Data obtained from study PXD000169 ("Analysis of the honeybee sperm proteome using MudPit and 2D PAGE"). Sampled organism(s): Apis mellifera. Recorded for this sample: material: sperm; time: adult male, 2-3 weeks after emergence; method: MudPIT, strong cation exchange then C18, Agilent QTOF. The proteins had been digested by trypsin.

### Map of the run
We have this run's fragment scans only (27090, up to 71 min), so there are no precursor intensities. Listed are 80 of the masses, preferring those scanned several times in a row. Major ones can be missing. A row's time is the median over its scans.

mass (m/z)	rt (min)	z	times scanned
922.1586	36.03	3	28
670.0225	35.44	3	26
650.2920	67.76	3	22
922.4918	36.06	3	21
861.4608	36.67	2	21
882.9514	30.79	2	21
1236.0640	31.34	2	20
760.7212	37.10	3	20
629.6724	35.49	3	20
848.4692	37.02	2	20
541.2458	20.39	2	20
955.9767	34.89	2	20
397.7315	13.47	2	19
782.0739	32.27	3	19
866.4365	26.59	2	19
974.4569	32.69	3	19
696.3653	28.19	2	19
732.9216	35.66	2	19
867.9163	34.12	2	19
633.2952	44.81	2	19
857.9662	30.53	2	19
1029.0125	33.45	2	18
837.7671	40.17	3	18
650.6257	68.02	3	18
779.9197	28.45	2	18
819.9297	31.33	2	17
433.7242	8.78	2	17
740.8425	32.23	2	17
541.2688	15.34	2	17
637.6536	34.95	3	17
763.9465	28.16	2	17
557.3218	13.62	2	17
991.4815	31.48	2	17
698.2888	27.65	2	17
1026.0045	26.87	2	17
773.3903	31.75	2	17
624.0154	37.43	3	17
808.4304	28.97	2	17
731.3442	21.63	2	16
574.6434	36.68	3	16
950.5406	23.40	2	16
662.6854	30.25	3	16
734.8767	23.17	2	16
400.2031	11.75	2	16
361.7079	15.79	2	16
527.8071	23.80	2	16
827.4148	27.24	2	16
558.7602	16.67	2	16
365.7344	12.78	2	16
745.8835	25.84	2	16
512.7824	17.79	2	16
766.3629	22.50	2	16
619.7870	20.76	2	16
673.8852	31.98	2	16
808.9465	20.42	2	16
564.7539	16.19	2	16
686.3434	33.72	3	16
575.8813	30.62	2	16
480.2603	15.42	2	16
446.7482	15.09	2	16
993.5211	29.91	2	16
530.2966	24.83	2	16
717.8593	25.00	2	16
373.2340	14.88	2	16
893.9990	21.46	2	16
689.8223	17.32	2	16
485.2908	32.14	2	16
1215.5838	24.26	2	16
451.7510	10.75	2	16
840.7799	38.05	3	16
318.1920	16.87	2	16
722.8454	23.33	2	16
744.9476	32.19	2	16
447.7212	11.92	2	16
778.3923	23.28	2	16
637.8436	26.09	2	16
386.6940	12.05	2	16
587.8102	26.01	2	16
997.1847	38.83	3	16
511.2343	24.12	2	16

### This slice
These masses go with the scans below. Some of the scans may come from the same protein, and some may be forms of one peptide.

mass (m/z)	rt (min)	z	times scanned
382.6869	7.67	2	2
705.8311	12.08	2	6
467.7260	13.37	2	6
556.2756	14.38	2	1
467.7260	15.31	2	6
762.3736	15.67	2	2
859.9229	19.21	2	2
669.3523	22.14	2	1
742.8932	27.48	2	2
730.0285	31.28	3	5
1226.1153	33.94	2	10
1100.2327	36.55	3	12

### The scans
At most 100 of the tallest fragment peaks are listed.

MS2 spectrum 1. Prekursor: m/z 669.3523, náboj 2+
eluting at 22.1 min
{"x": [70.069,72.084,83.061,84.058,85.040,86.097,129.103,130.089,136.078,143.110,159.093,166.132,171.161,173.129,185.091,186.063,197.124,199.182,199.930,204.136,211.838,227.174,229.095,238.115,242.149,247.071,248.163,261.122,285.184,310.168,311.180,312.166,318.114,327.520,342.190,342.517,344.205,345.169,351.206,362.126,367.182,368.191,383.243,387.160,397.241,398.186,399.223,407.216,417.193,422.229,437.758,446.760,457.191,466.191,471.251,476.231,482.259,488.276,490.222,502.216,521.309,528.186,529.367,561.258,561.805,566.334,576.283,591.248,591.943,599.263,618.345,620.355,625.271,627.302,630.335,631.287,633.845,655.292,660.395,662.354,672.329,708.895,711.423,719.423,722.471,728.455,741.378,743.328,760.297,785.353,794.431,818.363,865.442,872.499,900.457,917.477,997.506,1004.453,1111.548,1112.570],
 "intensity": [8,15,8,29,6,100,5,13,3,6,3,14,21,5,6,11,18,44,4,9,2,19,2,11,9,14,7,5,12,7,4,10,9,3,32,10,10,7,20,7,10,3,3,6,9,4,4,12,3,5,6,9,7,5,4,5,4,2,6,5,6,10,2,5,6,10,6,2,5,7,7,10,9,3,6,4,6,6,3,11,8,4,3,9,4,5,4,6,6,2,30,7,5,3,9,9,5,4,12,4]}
First choice: LLDMATTAVAFGK (90%)
Protein: Uncharacterized protein LOC410520 (LOC410520, A0A7M7R6S7)
Marked peaks:
86.10	L/I immonium
129.10	y1-H2O
130.09	y1-NH3
199.18	a2
204.14	y2
227.17	b2
242.15	int. AVA
318.11	int. DMA
342.19	b3
351.21	y3
422.23	y4
521.31	y5
627.30	b6-H2O
794.43	y8
1111.55	y11

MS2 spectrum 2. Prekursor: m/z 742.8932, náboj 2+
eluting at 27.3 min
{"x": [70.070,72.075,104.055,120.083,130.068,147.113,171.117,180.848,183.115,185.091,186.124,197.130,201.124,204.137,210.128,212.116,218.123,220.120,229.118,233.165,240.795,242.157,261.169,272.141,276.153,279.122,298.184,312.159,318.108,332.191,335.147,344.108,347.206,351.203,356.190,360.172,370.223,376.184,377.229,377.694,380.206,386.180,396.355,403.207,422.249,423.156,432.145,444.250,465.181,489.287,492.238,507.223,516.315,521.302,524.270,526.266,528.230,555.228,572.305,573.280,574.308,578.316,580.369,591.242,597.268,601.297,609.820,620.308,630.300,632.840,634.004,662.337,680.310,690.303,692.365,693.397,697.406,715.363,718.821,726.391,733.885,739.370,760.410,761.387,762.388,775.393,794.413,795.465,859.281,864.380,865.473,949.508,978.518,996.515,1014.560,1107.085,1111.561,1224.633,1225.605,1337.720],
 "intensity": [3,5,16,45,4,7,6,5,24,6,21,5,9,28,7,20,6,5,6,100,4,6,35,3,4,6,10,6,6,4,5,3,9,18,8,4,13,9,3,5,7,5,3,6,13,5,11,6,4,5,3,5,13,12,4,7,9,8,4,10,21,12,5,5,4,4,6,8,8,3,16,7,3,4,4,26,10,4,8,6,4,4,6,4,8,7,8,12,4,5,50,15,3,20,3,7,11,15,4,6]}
Against scan 1, this peptide measures about 147.08 Da heavier. Shared peaks include that scan's y2, y3, y5, y8 and y11.
First choice: FLLDMATTAVAFGK (99%)
Protein: Uncharacterized protein LOC410520 (LOC410520, A0A7M7R6S7)
Marked peaks:
104.06	M immonium
120.08	F immonium
147.11	y1
171.12	int. AV
186.12	y2-H2O
201.12	int. LD-CO
204.14	y2
229.12	int. LD
233.17	a2
261.17	b2
318.11	int. DMA
347.21	y7^2
351.20	y3
422.25	y4
489.29	b4
521.30	y5
620.31	b5
693.40	y7
733.89	precursor-H2O^2
794.41	y8
865.47	y9
978.52	y10-H2O
996.52	y10
1111.56	y11
1224.63	y12
1337.72	y13

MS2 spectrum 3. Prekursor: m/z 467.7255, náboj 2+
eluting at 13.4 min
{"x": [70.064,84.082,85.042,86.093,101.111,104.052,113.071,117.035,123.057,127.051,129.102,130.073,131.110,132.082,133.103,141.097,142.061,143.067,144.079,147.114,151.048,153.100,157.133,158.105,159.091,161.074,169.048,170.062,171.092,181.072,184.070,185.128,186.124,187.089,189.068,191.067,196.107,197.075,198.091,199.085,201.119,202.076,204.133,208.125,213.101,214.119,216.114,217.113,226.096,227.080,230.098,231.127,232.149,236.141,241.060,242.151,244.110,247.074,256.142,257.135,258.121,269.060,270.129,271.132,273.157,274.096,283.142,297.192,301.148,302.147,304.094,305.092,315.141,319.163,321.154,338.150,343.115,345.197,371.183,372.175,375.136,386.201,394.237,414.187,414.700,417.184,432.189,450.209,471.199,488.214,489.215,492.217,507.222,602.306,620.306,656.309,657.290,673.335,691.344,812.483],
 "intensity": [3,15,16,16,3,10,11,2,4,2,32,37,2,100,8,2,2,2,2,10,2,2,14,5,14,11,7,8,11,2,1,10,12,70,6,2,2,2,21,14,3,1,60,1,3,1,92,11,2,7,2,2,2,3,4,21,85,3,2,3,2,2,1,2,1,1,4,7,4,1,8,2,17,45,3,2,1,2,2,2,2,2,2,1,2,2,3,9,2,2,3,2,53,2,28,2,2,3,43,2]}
First choice: GWALGMDGK (99%)
Protein: Uncharacterized protein LOC410520 (LOC410520, A0A7M7R6S7)
Marked peaks:
84.08	K-NH3 immonium
104.05	M immonium
129.10	y1-H2O
147.11	y1
157.13	int. AL-CO
159.09	W immonium
161.07	int. GM-CO
185.13	int. AL
186.12	y2-H2O
189.07	int. GM
204.13	y2
216.11	a2
217.11	a2+i
226.10	b2-H2O
242.15	int. ALG
244.11	b2
247.07	int. MD
258.12	int. WA
301.15	y3-H2O
302.15	y6-NH3^2
304.09	int. GMD
305.09	int. GMD+i
315.14	b3
319.16	y3
417.18	int. LGMD
432.19	y4-H2O
450.21	y4
489.22	y5-H2O
507.22	y5
602.31	y6-H2O
620.31	y6
673.34	y7-H2O
691.34	y7

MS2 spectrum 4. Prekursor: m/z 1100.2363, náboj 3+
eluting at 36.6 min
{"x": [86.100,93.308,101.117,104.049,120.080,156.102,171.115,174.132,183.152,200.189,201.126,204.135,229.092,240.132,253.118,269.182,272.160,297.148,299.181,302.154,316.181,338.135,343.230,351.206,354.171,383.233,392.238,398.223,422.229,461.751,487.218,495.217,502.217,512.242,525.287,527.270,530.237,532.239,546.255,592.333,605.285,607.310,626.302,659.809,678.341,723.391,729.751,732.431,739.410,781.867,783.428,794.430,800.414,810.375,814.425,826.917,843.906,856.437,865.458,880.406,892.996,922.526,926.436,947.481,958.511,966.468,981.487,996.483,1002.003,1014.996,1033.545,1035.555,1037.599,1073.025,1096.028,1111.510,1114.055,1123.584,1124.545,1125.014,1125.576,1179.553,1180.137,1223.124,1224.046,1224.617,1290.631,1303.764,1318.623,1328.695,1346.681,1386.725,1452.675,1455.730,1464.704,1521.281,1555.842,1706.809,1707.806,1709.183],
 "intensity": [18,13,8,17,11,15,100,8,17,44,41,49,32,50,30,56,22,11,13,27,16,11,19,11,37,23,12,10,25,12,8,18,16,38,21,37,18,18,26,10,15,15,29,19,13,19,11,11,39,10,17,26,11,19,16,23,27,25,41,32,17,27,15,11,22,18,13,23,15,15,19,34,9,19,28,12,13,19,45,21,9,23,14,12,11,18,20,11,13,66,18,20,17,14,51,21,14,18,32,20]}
First choice: ISGLGTNPLSLGMGASGGDKFLLDMATTAVAFGK as its M+1 isotope (75%) / ISGLGTN(+0.98)PLSLGMGASGGDKFLLDMATTAVAFGK (10%)
The extra dalton could be deamidation or an isotope peak.
Protein: Uncharacterized protein LOC410520 (LOC410520, A0A7M7R6S7)
Marked peaks for the leading candidate:
86.10	a1
104.05	M immonium
120.08	F immonium
201.13	b2
204.14	y2
240.13	b3-H2O
272.16	int. LGT
302.15	int. LGM
351.21	y3
422.23	y4
592.33	y6
626.30	b7-NH3
723.39	b8-NH3
794.43	y8
865.46	y9
893.00	y17^2
922.53	b10-H2O
996.48	y10
1035.56	b11-H2O
1111.51	y11
1114.06	y23-H2O^2
1179.55	y24^2
1223.12	y25^2
1224.62	y12
1455.73	y30-NH3^2

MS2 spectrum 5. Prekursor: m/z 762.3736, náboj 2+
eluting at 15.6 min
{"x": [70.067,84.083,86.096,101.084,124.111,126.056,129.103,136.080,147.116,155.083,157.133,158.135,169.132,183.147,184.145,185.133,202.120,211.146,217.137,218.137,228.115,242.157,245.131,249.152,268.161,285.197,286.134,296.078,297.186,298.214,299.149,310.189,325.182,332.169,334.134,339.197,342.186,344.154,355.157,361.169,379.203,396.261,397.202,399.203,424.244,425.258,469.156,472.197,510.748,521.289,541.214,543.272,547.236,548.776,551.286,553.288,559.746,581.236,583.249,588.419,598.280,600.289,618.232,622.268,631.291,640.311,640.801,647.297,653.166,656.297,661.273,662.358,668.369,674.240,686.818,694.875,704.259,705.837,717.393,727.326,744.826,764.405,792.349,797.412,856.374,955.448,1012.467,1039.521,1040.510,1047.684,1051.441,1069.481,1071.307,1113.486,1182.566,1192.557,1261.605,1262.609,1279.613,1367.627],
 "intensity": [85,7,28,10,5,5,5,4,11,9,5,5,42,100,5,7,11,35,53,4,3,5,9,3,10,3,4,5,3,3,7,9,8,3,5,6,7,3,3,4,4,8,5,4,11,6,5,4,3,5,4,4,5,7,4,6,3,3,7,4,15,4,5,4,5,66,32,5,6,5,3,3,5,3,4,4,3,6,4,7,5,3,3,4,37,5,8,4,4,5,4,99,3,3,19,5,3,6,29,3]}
First choice: LMPLGGVEENSSYK (99%)
Protein: Uncharacterized protein LOC410520 (LOC410520, A0A7M7R6S7)
Marked peaks:
70.07	P immonium
84.08	K-NH3 immonium
86.10	L/I immonium
129.10	y1-H2O
147.12	y1
183.15	int. PL-CO
211.15	int. PL
217.14	a2
218.14	a2+i
245.13	b2
268.16	int. PLG
325.18	int. PLGG
342.19	b3
379.20	y3-H2O
397.20	y3
399.20	int. MPLG
472.20	int. VEEN
551.29	b6-H2O
598.28	y5
631.29	y12-H2O^2
640.31	y12^2
668.37	b7
705.84	y13^2
727.33	y6
797.41	b8
856.37	y7
955.45	y8
1012.47	y9
1040.51	b10
1051.44	y10-H2O
1069.48	y10
1182.57	y11
1261.61	y12-H2O
1262.61	y12-NH3
1279.61	y12

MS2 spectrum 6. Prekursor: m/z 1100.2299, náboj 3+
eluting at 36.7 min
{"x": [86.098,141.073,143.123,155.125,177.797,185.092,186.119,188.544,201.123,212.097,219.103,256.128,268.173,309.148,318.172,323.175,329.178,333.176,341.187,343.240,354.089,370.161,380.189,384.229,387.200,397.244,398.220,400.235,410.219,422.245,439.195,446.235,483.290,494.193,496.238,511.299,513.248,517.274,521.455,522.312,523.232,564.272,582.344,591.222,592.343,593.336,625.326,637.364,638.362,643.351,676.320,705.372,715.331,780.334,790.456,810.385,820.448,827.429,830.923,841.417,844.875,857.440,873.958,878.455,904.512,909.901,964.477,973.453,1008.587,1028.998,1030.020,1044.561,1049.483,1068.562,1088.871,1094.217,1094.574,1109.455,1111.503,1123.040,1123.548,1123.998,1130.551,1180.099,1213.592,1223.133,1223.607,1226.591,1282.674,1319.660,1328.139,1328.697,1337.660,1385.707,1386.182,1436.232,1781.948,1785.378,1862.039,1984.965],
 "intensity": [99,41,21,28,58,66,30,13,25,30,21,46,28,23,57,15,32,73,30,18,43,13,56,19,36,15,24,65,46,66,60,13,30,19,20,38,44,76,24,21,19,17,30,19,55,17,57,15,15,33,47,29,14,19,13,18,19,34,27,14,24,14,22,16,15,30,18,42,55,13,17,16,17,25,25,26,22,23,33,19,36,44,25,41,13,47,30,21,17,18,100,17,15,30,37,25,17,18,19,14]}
First choice: ISGLGTNPLSLGMGASGGDKFLLDMATTAVAFGK as its M+1 isotope (30%)
Protein: Uncharacterized protein LOC410520 (LOC410520, A0A7M7R6S7), if the peptide is right
Marked peaks:
86.10	L/I immonium
201.12	b2
329.18	int. GLGT
422.25	y4
511.30	b6-H2O
592.34	y6
625.33	b7-H2O
643.35	b7
1029.00	y21^2
1094.22	precursor-NH3^3
1094.57	y22^2
1111.50	y11
1123.04	y23^2
1123.55	y23^2+i
1223.13	y25^2
1223.61	b13-H2O
1319.66	y13-H2O
1328.14	y27^2
1337.66	y13

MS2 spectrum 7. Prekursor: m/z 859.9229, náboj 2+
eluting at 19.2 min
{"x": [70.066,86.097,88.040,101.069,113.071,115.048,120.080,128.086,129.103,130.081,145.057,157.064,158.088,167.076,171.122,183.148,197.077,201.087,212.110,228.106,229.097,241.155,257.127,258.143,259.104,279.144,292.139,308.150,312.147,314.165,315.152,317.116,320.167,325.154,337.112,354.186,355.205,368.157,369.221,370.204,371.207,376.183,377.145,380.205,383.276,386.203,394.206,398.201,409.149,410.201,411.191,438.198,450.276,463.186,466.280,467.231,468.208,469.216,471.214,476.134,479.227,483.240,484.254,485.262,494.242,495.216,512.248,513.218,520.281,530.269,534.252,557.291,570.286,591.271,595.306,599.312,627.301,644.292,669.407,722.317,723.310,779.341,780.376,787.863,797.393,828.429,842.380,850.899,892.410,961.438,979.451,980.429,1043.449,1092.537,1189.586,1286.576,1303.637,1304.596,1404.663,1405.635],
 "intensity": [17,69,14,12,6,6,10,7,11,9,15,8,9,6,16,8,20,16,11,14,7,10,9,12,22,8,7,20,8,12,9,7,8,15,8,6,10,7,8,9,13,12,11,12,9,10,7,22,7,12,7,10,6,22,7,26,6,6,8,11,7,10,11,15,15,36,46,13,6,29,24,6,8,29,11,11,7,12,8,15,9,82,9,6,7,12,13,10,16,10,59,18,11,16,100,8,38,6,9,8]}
First choice: SGLGTNPLSLGMGASGGDK (99%)
Protein: Uncharacterized protein LOC410520 (LOC410520, A0A7M7R6S7)
Marked peaks:
70.07	P immonium
86.10	L/I immonium
88.04	D immonium
115.05	int. GG
129.10	y1-H2O
130.08	y1-NH3
145.06	b2
258.14	b3
376.18	y4
386.20	int. LGTN
398.20	b5-H2O
438.20	y10-NH3^2
512.25	b6-H2O
513.22	b6-NH3
530.27	b6
534.25	y6
591.27	y7
595.31	y13^2
599.31	a7
627.30	b7
722.32	y8
723.31	y8+i
779.34	y9
850.90	precursor-H2O^2
892.41	y10
961.44	y11-H2O
979.45	y11
1092.54	y12
1189.59	y13
1286.58	y14-NH3
1303.64	y14
1404.66	y15

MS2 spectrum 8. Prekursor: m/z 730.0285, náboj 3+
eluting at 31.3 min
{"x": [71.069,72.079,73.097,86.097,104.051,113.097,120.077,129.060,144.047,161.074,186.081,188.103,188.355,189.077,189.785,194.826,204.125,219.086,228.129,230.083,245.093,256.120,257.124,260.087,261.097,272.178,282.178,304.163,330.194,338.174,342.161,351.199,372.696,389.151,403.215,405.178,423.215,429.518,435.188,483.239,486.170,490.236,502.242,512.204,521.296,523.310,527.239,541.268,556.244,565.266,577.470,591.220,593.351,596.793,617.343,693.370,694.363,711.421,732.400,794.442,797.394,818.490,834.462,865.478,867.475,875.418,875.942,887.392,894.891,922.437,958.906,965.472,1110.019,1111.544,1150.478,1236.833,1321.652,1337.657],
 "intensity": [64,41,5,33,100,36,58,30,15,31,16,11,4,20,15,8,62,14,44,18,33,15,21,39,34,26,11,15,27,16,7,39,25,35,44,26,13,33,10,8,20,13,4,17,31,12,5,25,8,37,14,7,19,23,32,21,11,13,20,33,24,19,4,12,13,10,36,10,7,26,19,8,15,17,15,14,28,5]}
Against scan 2, the neutral mass is about 703.29 Da heavier. Recurring here: that scan's y3, y5, y9 and y11.
First choice: MGASGGDKFLLDMATTAVAFGK (90%)
Protein: Uncharacterized protein LOC410520 (LOC410520, A0A7M7R6S7)
Marked peaks:
72.08	V immonium
86.10	L/I immonium
104.05	M immonium
161.07	a2
351.20	y3
405.18	int. MATT
490.24	y10-NH3^2
521.30	y5
596.79	b12^2
693.37	y7
694.36	y7+i
794.44	y8
865.48	y9
875.42	b18-NH3^2
1111.54	y11

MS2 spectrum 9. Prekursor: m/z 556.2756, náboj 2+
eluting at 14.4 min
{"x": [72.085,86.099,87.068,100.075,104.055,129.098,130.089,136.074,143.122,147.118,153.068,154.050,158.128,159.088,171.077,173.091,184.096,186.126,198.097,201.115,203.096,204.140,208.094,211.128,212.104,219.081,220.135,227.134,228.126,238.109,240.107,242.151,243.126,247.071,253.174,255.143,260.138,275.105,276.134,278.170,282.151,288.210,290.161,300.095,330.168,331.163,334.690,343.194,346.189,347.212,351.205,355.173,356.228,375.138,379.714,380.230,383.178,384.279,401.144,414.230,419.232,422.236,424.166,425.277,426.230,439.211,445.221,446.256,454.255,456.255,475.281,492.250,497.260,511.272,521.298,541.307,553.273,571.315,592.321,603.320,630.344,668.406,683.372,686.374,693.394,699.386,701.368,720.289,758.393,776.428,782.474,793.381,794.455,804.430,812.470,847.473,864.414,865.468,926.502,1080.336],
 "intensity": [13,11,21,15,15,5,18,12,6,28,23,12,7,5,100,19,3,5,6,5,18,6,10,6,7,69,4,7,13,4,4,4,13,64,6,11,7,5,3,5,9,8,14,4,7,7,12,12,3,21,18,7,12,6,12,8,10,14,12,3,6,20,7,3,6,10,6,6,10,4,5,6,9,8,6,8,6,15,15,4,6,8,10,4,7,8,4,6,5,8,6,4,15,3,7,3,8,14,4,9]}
Against scan 1, this peptide measures about 226.15 Da lighter. The peaks in common include scan 1's y2, y3, y4 and y5.
First choice: DMATTAVAFGK (99%)
Protein: Uncharacterized protein LOC410520 (LOC410520, A0A7M7R6S7)
Marked peaks:
104.06	M immonium
130.09	y1-NH3
147.12	y1
186.13	y2-H2O
204.14	y2
219.08	a2
242.15	int. AVA
247.07	b2
276.13	int. AFG
300.10	b3-H2O
343.19	int. TAVA
347.21	y7^2
351.21	y3
401.14	b4-H2O
422.24	y4
521.30	y5
693.39	y7
776.43	y8-H2O
794.46	y8
847.47	y9-H2O
865.47	y9

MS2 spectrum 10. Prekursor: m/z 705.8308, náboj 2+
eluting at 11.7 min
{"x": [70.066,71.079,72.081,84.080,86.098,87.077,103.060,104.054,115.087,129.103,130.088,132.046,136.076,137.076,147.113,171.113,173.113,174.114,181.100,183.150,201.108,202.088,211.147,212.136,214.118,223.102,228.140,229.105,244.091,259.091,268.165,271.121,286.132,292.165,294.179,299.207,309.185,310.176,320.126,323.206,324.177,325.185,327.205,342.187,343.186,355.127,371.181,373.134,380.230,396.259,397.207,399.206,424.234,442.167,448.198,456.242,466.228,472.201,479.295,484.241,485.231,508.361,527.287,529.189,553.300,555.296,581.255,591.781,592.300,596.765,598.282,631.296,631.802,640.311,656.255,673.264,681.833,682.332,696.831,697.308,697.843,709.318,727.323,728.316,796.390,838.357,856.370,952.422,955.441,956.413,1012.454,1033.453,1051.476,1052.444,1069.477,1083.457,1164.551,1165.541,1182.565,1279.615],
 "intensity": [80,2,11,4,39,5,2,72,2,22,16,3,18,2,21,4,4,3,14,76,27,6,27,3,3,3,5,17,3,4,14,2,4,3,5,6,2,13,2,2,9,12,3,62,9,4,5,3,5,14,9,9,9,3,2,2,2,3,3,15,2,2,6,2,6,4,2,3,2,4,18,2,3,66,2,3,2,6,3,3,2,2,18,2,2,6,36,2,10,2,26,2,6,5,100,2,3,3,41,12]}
Against scan 5, the neutral mass is about 113.09 Da lighter. The peaks in common include scan 5's y6, y7, y8, y9, y10, y11, y12 and y12^2. Moved by the same mass: that scan's b3 to 229.11 (b2 here), b7 to 555.30 (b6 here).
First choice: MPLGGVEENSSYK (99%)
Protein: Uncharacterized protein LOC410520 (LOC410520, A0A7M7R6S7)
Marked peaks:
70.07	P immonium
72.08	V immonium
84.08	K-NH3 immonium
86.10	L/I immonium
104.05	M immonium
129.10	y1-H2O
130.09	y1-NH3
136.08	Y immonium
147.11	y1
171.11	int. LG
183.15	int. PL-CO
201.11	a2
211.15	int. PL
214.12	int. GGV
229.11	b2
244.09	int. EN
259.09	int. EE
268.17	int. PLG
292.17	y2-H2O
310.18	y2
324.18	b3-H2O
325.19	int. PLGG
327.21	int. LGGV
342.19	b3
343.19	b3+i
355.13	int. EEN-H2O
373.13	int. EEN
397.21	y3
399.21	b4
466.23	y4-H2O
472.20	int. VEEN
484.24	y4
553.30	int. PLGGVE
555.30	b6
581.26	y5-NH3
591.78	y11^2
598.28	y5
631.30	y12-H2O^2
631.80	y12-NH3^2
640.31	y12^2
696.83	precursor-H2O^2
697.31	precursor-NH3^2
709.32	y6-H2O
727.32	y6
728.32	y6+i
838.36	y7-H2O
856.37	y7
955.44	y8
1012.45	y9
1051.48	y10-H2O
1052.44	y10-NH3
1069.48	y10
1164.55	y11-H2O
1165.54	y11-NH3
1182.57	y11
1279.62	y12

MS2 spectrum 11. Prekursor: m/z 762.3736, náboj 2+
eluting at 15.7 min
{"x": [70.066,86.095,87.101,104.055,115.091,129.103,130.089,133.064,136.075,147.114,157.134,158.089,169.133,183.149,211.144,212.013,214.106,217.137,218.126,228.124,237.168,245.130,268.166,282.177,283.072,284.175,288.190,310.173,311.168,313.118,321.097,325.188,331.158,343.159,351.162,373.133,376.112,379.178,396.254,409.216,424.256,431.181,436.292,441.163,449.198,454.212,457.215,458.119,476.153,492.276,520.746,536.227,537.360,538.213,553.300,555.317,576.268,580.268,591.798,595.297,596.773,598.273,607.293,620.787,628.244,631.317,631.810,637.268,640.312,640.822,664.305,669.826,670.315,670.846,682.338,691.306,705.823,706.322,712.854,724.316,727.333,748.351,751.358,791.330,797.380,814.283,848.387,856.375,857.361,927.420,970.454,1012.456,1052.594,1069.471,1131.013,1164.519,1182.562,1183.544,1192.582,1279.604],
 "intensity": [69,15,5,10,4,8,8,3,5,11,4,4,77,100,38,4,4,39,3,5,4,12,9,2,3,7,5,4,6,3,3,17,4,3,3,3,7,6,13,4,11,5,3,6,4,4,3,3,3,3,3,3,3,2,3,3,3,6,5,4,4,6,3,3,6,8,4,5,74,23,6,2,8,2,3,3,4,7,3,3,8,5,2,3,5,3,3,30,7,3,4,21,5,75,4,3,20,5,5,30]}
The same precursor as scan 5 and at about the same time. The peaks in common include scan 5's y6, y7, y9, y10, y11, y12, y12^2 and y13^2.
First choice: LMPLGGVEENSSYK (99%)
Protein: Uncharacterized protein LOC410520 (LOC410520, A0A7M7R6S7)
Marked peaks:
70.07	P immonium
86.10	L/I immonium
104.06	M immonium
129.10	y1-H2O
130.09	y1-NH3
136.08	Y immonium
147.11	y1
183.15	int. PL-CO
211.14	int. PL
217.14	a2
245.13	b2
268.17	int. PLG
310.17	y2
325.19	int. PLGG
343.16	int. GGVE
373.13	int. EEN
424.26	int. PLGGV
553.30	int. PLGGVE
580.27	y5-H2O
591.80	y11^2
598.27	y5
631.32	y12-H2O^2
631.81	y12-NH3^2
640.31	y12^2
640.82	y12^2+i
705.82	y13^2
727.33	y6
856.38	y7
1012.46	y9
1069.47	y10
1164.52	y11-H2O
1182.56	y11
1279.60	y12

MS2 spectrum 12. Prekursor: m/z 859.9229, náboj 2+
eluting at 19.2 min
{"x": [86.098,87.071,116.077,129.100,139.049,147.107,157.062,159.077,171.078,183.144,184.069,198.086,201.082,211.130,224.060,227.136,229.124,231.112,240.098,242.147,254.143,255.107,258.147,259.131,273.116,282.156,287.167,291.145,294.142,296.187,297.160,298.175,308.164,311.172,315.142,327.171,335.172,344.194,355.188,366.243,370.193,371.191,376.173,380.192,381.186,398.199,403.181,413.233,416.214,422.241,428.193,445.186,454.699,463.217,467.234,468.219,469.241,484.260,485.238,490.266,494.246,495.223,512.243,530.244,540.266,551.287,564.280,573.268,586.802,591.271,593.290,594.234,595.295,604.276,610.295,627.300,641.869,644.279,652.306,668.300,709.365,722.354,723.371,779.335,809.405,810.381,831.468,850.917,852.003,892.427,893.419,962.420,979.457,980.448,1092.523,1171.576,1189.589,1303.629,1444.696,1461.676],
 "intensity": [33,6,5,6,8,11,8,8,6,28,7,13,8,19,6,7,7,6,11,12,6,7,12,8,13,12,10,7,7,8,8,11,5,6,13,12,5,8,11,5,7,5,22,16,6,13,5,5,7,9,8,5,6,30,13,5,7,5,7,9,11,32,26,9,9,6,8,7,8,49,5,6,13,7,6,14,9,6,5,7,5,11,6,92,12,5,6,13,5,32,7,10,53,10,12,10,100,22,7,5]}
Same precursor as scan 7 and at about the same time. Shared peaks include scan 7's y7, y9, y10, y11, y12, y13, y13^2 and y14.
First choice: SGLGTNPLSLGMGASGGDK (99%)
Protein: Uncharacterized protein LOC410520 (LOC410520, A0A7M7R6S7)
Marked peaks:
86.10	L/I immonium
129.10	y1-H2O
147.11	y1
159.08	int. GT
255.11	int. GTN-H2O
258.15	b3
273.12	int. GTN
297.16	b4-H2O
298.18	int. PLS
376.17	y4
398.20	b5-H2O
416.21	b5
463.22	y5
512.24	b6-H2O
530.24	b6
573.27	y7-H2O
586.80	y13-NH3^2
591.27	y7
595.30	y13^2
610.30	b7-NH3
627.30	b7
652.31	y14^2
722.35	b8-H2O
723.37	b8-NH3
779.34	y9
809.41	b9-H2O
810.38	b9-NH3
850.92	precursor-H2O^2
892.43	y10
893.42	y10+i
962.42	y11-NH3
979.46	y11
980.45	y11+i
1092.52	y12
1171.58	y13-H2O
1189.59	y13
1303.63	y14
1444.70	y16-NH3
1461.68	y16

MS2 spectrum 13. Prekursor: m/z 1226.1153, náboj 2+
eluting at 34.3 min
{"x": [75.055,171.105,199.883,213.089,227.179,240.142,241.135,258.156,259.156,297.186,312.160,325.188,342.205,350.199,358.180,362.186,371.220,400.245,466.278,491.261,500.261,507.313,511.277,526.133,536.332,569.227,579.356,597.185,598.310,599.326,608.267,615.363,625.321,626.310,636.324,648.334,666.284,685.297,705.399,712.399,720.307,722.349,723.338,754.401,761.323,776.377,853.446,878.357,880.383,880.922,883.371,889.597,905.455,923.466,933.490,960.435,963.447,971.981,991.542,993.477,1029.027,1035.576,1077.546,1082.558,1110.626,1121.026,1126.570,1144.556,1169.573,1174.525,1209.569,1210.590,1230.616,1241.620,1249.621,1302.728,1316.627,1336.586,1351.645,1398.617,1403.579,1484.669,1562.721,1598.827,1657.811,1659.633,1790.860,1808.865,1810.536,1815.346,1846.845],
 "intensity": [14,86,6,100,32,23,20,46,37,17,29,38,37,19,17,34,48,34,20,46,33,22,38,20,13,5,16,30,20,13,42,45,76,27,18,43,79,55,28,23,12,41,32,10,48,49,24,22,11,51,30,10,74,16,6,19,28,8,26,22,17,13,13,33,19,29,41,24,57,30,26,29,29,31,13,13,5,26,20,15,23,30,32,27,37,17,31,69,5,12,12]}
First choice: ISGLGTNPLSLGMGASGGDKFLLDM (90%)
Protein: Uncharacterized protein LOC410520 (LOC410520, A0A7M7R6S7)
Marked peaks:
240.14	b3-H2O
325.19	int. NPL
342.21	int. LLD
371.22	b4
491.26	y4
511.28	b6-H2O
599.33	int. PLSLGM
625.32	b7-H2O
626.31	b7-NH3
722.35	b8-H2O
723.34	b8-NH3
853.45	b9
923.47	b10-NH3
971.98	b21-H2O^2
1029.03	b22-NH3^2
1035.58	b11-H2O
1082.56	y10
1110.63	b12
1169.57	y24^2
1210.59	y12
1241.62	b13
1351.65	b15-H2O
1398.62	y14
1790.86	y18-H2O
1808.87	y18

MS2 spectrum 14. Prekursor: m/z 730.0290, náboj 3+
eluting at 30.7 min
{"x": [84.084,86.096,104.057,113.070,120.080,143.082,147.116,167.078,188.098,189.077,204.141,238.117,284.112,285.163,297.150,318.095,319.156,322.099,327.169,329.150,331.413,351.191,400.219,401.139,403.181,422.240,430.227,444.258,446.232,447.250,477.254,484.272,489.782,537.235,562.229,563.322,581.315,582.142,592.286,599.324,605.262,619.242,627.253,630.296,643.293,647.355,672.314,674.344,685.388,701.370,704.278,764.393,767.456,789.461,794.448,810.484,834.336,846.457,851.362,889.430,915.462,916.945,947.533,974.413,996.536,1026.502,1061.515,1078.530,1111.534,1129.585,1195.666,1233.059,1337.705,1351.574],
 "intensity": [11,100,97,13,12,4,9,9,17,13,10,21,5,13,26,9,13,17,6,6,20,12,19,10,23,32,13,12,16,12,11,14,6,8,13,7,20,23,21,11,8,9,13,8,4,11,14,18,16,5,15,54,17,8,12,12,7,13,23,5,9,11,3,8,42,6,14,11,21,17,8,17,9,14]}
Same precursor as scan 8. The peaks in common include that scan's y3, y8 and y11.
First choice: MGASGGDKFLLDMATTAVAFGK (90%)
Protein: Uncharacterized protein LOC410520 (LOC410520, A0A7M7R6S7)
Marked peaks:
86.10	L/I immonium
104.06	a1
120.08	F immonium
147.12	y1
204.14	y2
351.19	y3
422.24	y4
704.28	b8
794.45	y8
834.34	b9-NH3
851.36	b9
996.54	y10
1111.53	y11
1337.71	y13

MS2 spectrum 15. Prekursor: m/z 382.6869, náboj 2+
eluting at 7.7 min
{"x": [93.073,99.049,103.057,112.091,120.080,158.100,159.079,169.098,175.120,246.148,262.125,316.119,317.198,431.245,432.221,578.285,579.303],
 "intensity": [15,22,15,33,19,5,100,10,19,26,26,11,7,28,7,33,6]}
First choice: DAFNAAR (99%)
Protein: Uncharacterized protein LOC410520 (LOC410520, A0A7M7R6S7)
Marked peaks:
120.08	F immonium
158.10	y1-NH3
159.08	a2
175.12	y1
246.15	y2
262.13	int. FN
316.12	b3-H2O
317.20	y3
431.25	y4
578.29	y5

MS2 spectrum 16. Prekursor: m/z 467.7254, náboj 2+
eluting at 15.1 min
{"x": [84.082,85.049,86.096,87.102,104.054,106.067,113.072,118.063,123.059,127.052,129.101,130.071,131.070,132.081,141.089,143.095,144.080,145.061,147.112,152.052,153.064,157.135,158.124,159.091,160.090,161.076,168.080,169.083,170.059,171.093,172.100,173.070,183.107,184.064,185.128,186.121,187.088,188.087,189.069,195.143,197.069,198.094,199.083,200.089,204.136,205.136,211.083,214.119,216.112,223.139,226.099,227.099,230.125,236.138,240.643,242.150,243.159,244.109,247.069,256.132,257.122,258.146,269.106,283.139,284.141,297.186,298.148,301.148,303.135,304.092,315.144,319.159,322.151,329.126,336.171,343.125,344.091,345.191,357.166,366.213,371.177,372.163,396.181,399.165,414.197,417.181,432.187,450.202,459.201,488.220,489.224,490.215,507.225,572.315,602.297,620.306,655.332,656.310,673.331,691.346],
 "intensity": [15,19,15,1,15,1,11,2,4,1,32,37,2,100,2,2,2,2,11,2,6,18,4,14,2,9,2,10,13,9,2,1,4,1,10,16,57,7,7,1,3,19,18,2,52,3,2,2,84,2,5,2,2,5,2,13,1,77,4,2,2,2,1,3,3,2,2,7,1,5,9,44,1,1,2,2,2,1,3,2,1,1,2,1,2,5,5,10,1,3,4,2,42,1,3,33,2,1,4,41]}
Same precursor as scan 3, but 2 min later. Shared peaks include that scan's b3, y1, y2, y3, y4, y5, y6 and y7.
First choice: GWALGMDGK (99%)
Protein: Uncharacterized protein LOC410520 (LOC410520, A0A7M7R6S7)
Marked peaks:
84.08	K-NH3 immonium
86.10	L/I immonium
87.10	L/I immonium+i
104.05	M immonium
129.10	y1-H2O
147.11	y1
157.14	int. AL-CO
159.09	W immonium
161.08	int. GM-CO
185.13	int. AL
186.12	y2-H2O
189.07	int. GM
204.14	y2
205.14	y2+i
216.11	a2
226.10	b2-H2O
242.15	int. ALG
243.16	int. ALG+i
244.11	b2
301.15	y3-H2O
304.09	int. GMD
315.14	b3
319.16	y3
417.18	int. LGMD
432.19	y4-H2O
450.20	y4
489.22	y5-H2O
507.23	y5
602.30	y6-H2O
620.31	y6
673.33	y7-H2O
691.35	y7

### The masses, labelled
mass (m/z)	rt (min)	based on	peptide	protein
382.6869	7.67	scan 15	DAFNAAR	Uncharacterized protein LOC410520 (A0A7M7R6S7)
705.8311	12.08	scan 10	MPLGGVEENSSYK	Uncharacterized protein LOC410520 (A0A7M7R6S7)
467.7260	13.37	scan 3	GWALGMDGK	Uncharacterized protein LOC410520 (A0A7M7R6S7)
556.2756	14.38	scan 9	DMATTAVAFGK	Uncharacterized protein LOC410520 (A0A7M7R6S7)
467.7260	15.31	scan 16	GWALGMDGK	Uncharacterized protein LOC410520 (A0A7M7R6S7)
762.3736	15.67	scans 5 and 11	LMPLGGVEENSSYK	Uncharacterized protein LOC410520 (A0A7M7R6S7)
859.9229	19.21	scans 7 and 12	SGLGTNPLSLGMGASGGDK	Uncharacterized protein LOC410520 (A0A7M7R6S7)
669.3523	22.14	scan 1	LLDMATTAVAFGK	Uncharacterized protein LOC410520 (A0A7M7R6S7)
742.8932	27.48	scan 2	FLLDMATTAVAFGK	Uncharacterized protein LOC410520 (A0A7M7R6S7)
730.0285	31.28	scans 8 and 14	MGASGGDKFLLDMATTAVAFGK	Uncharacterized protein LOC410520 (A0A7M7R6S7)
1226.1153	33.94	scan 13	ISGLGTNPLSLGMGASGGDKFLLDM	Uncharacterized protein LOC410520 (A0A7M7R6S7)
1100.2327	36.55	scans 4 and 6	ISGLGTNPLSLGMGASGGDKFLLDMATTAVAFGK as its M+1 isotope (uncertain)	Uncharacterized protein LOC410520 (A0A7M7R6S7)

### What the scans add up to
- Scans 1, 2, 3, 4, 5, 7, 8, 9, 10, 11, 12, 13, 14, 15 and 16: 11 peptides of Uncharacterized protein LOC410520 (LOC410520, A0A7M7R6S7). These scans cover residues 230-263, 277-285 and 292-312 of its 434 residues. Scan 6 may belong here too.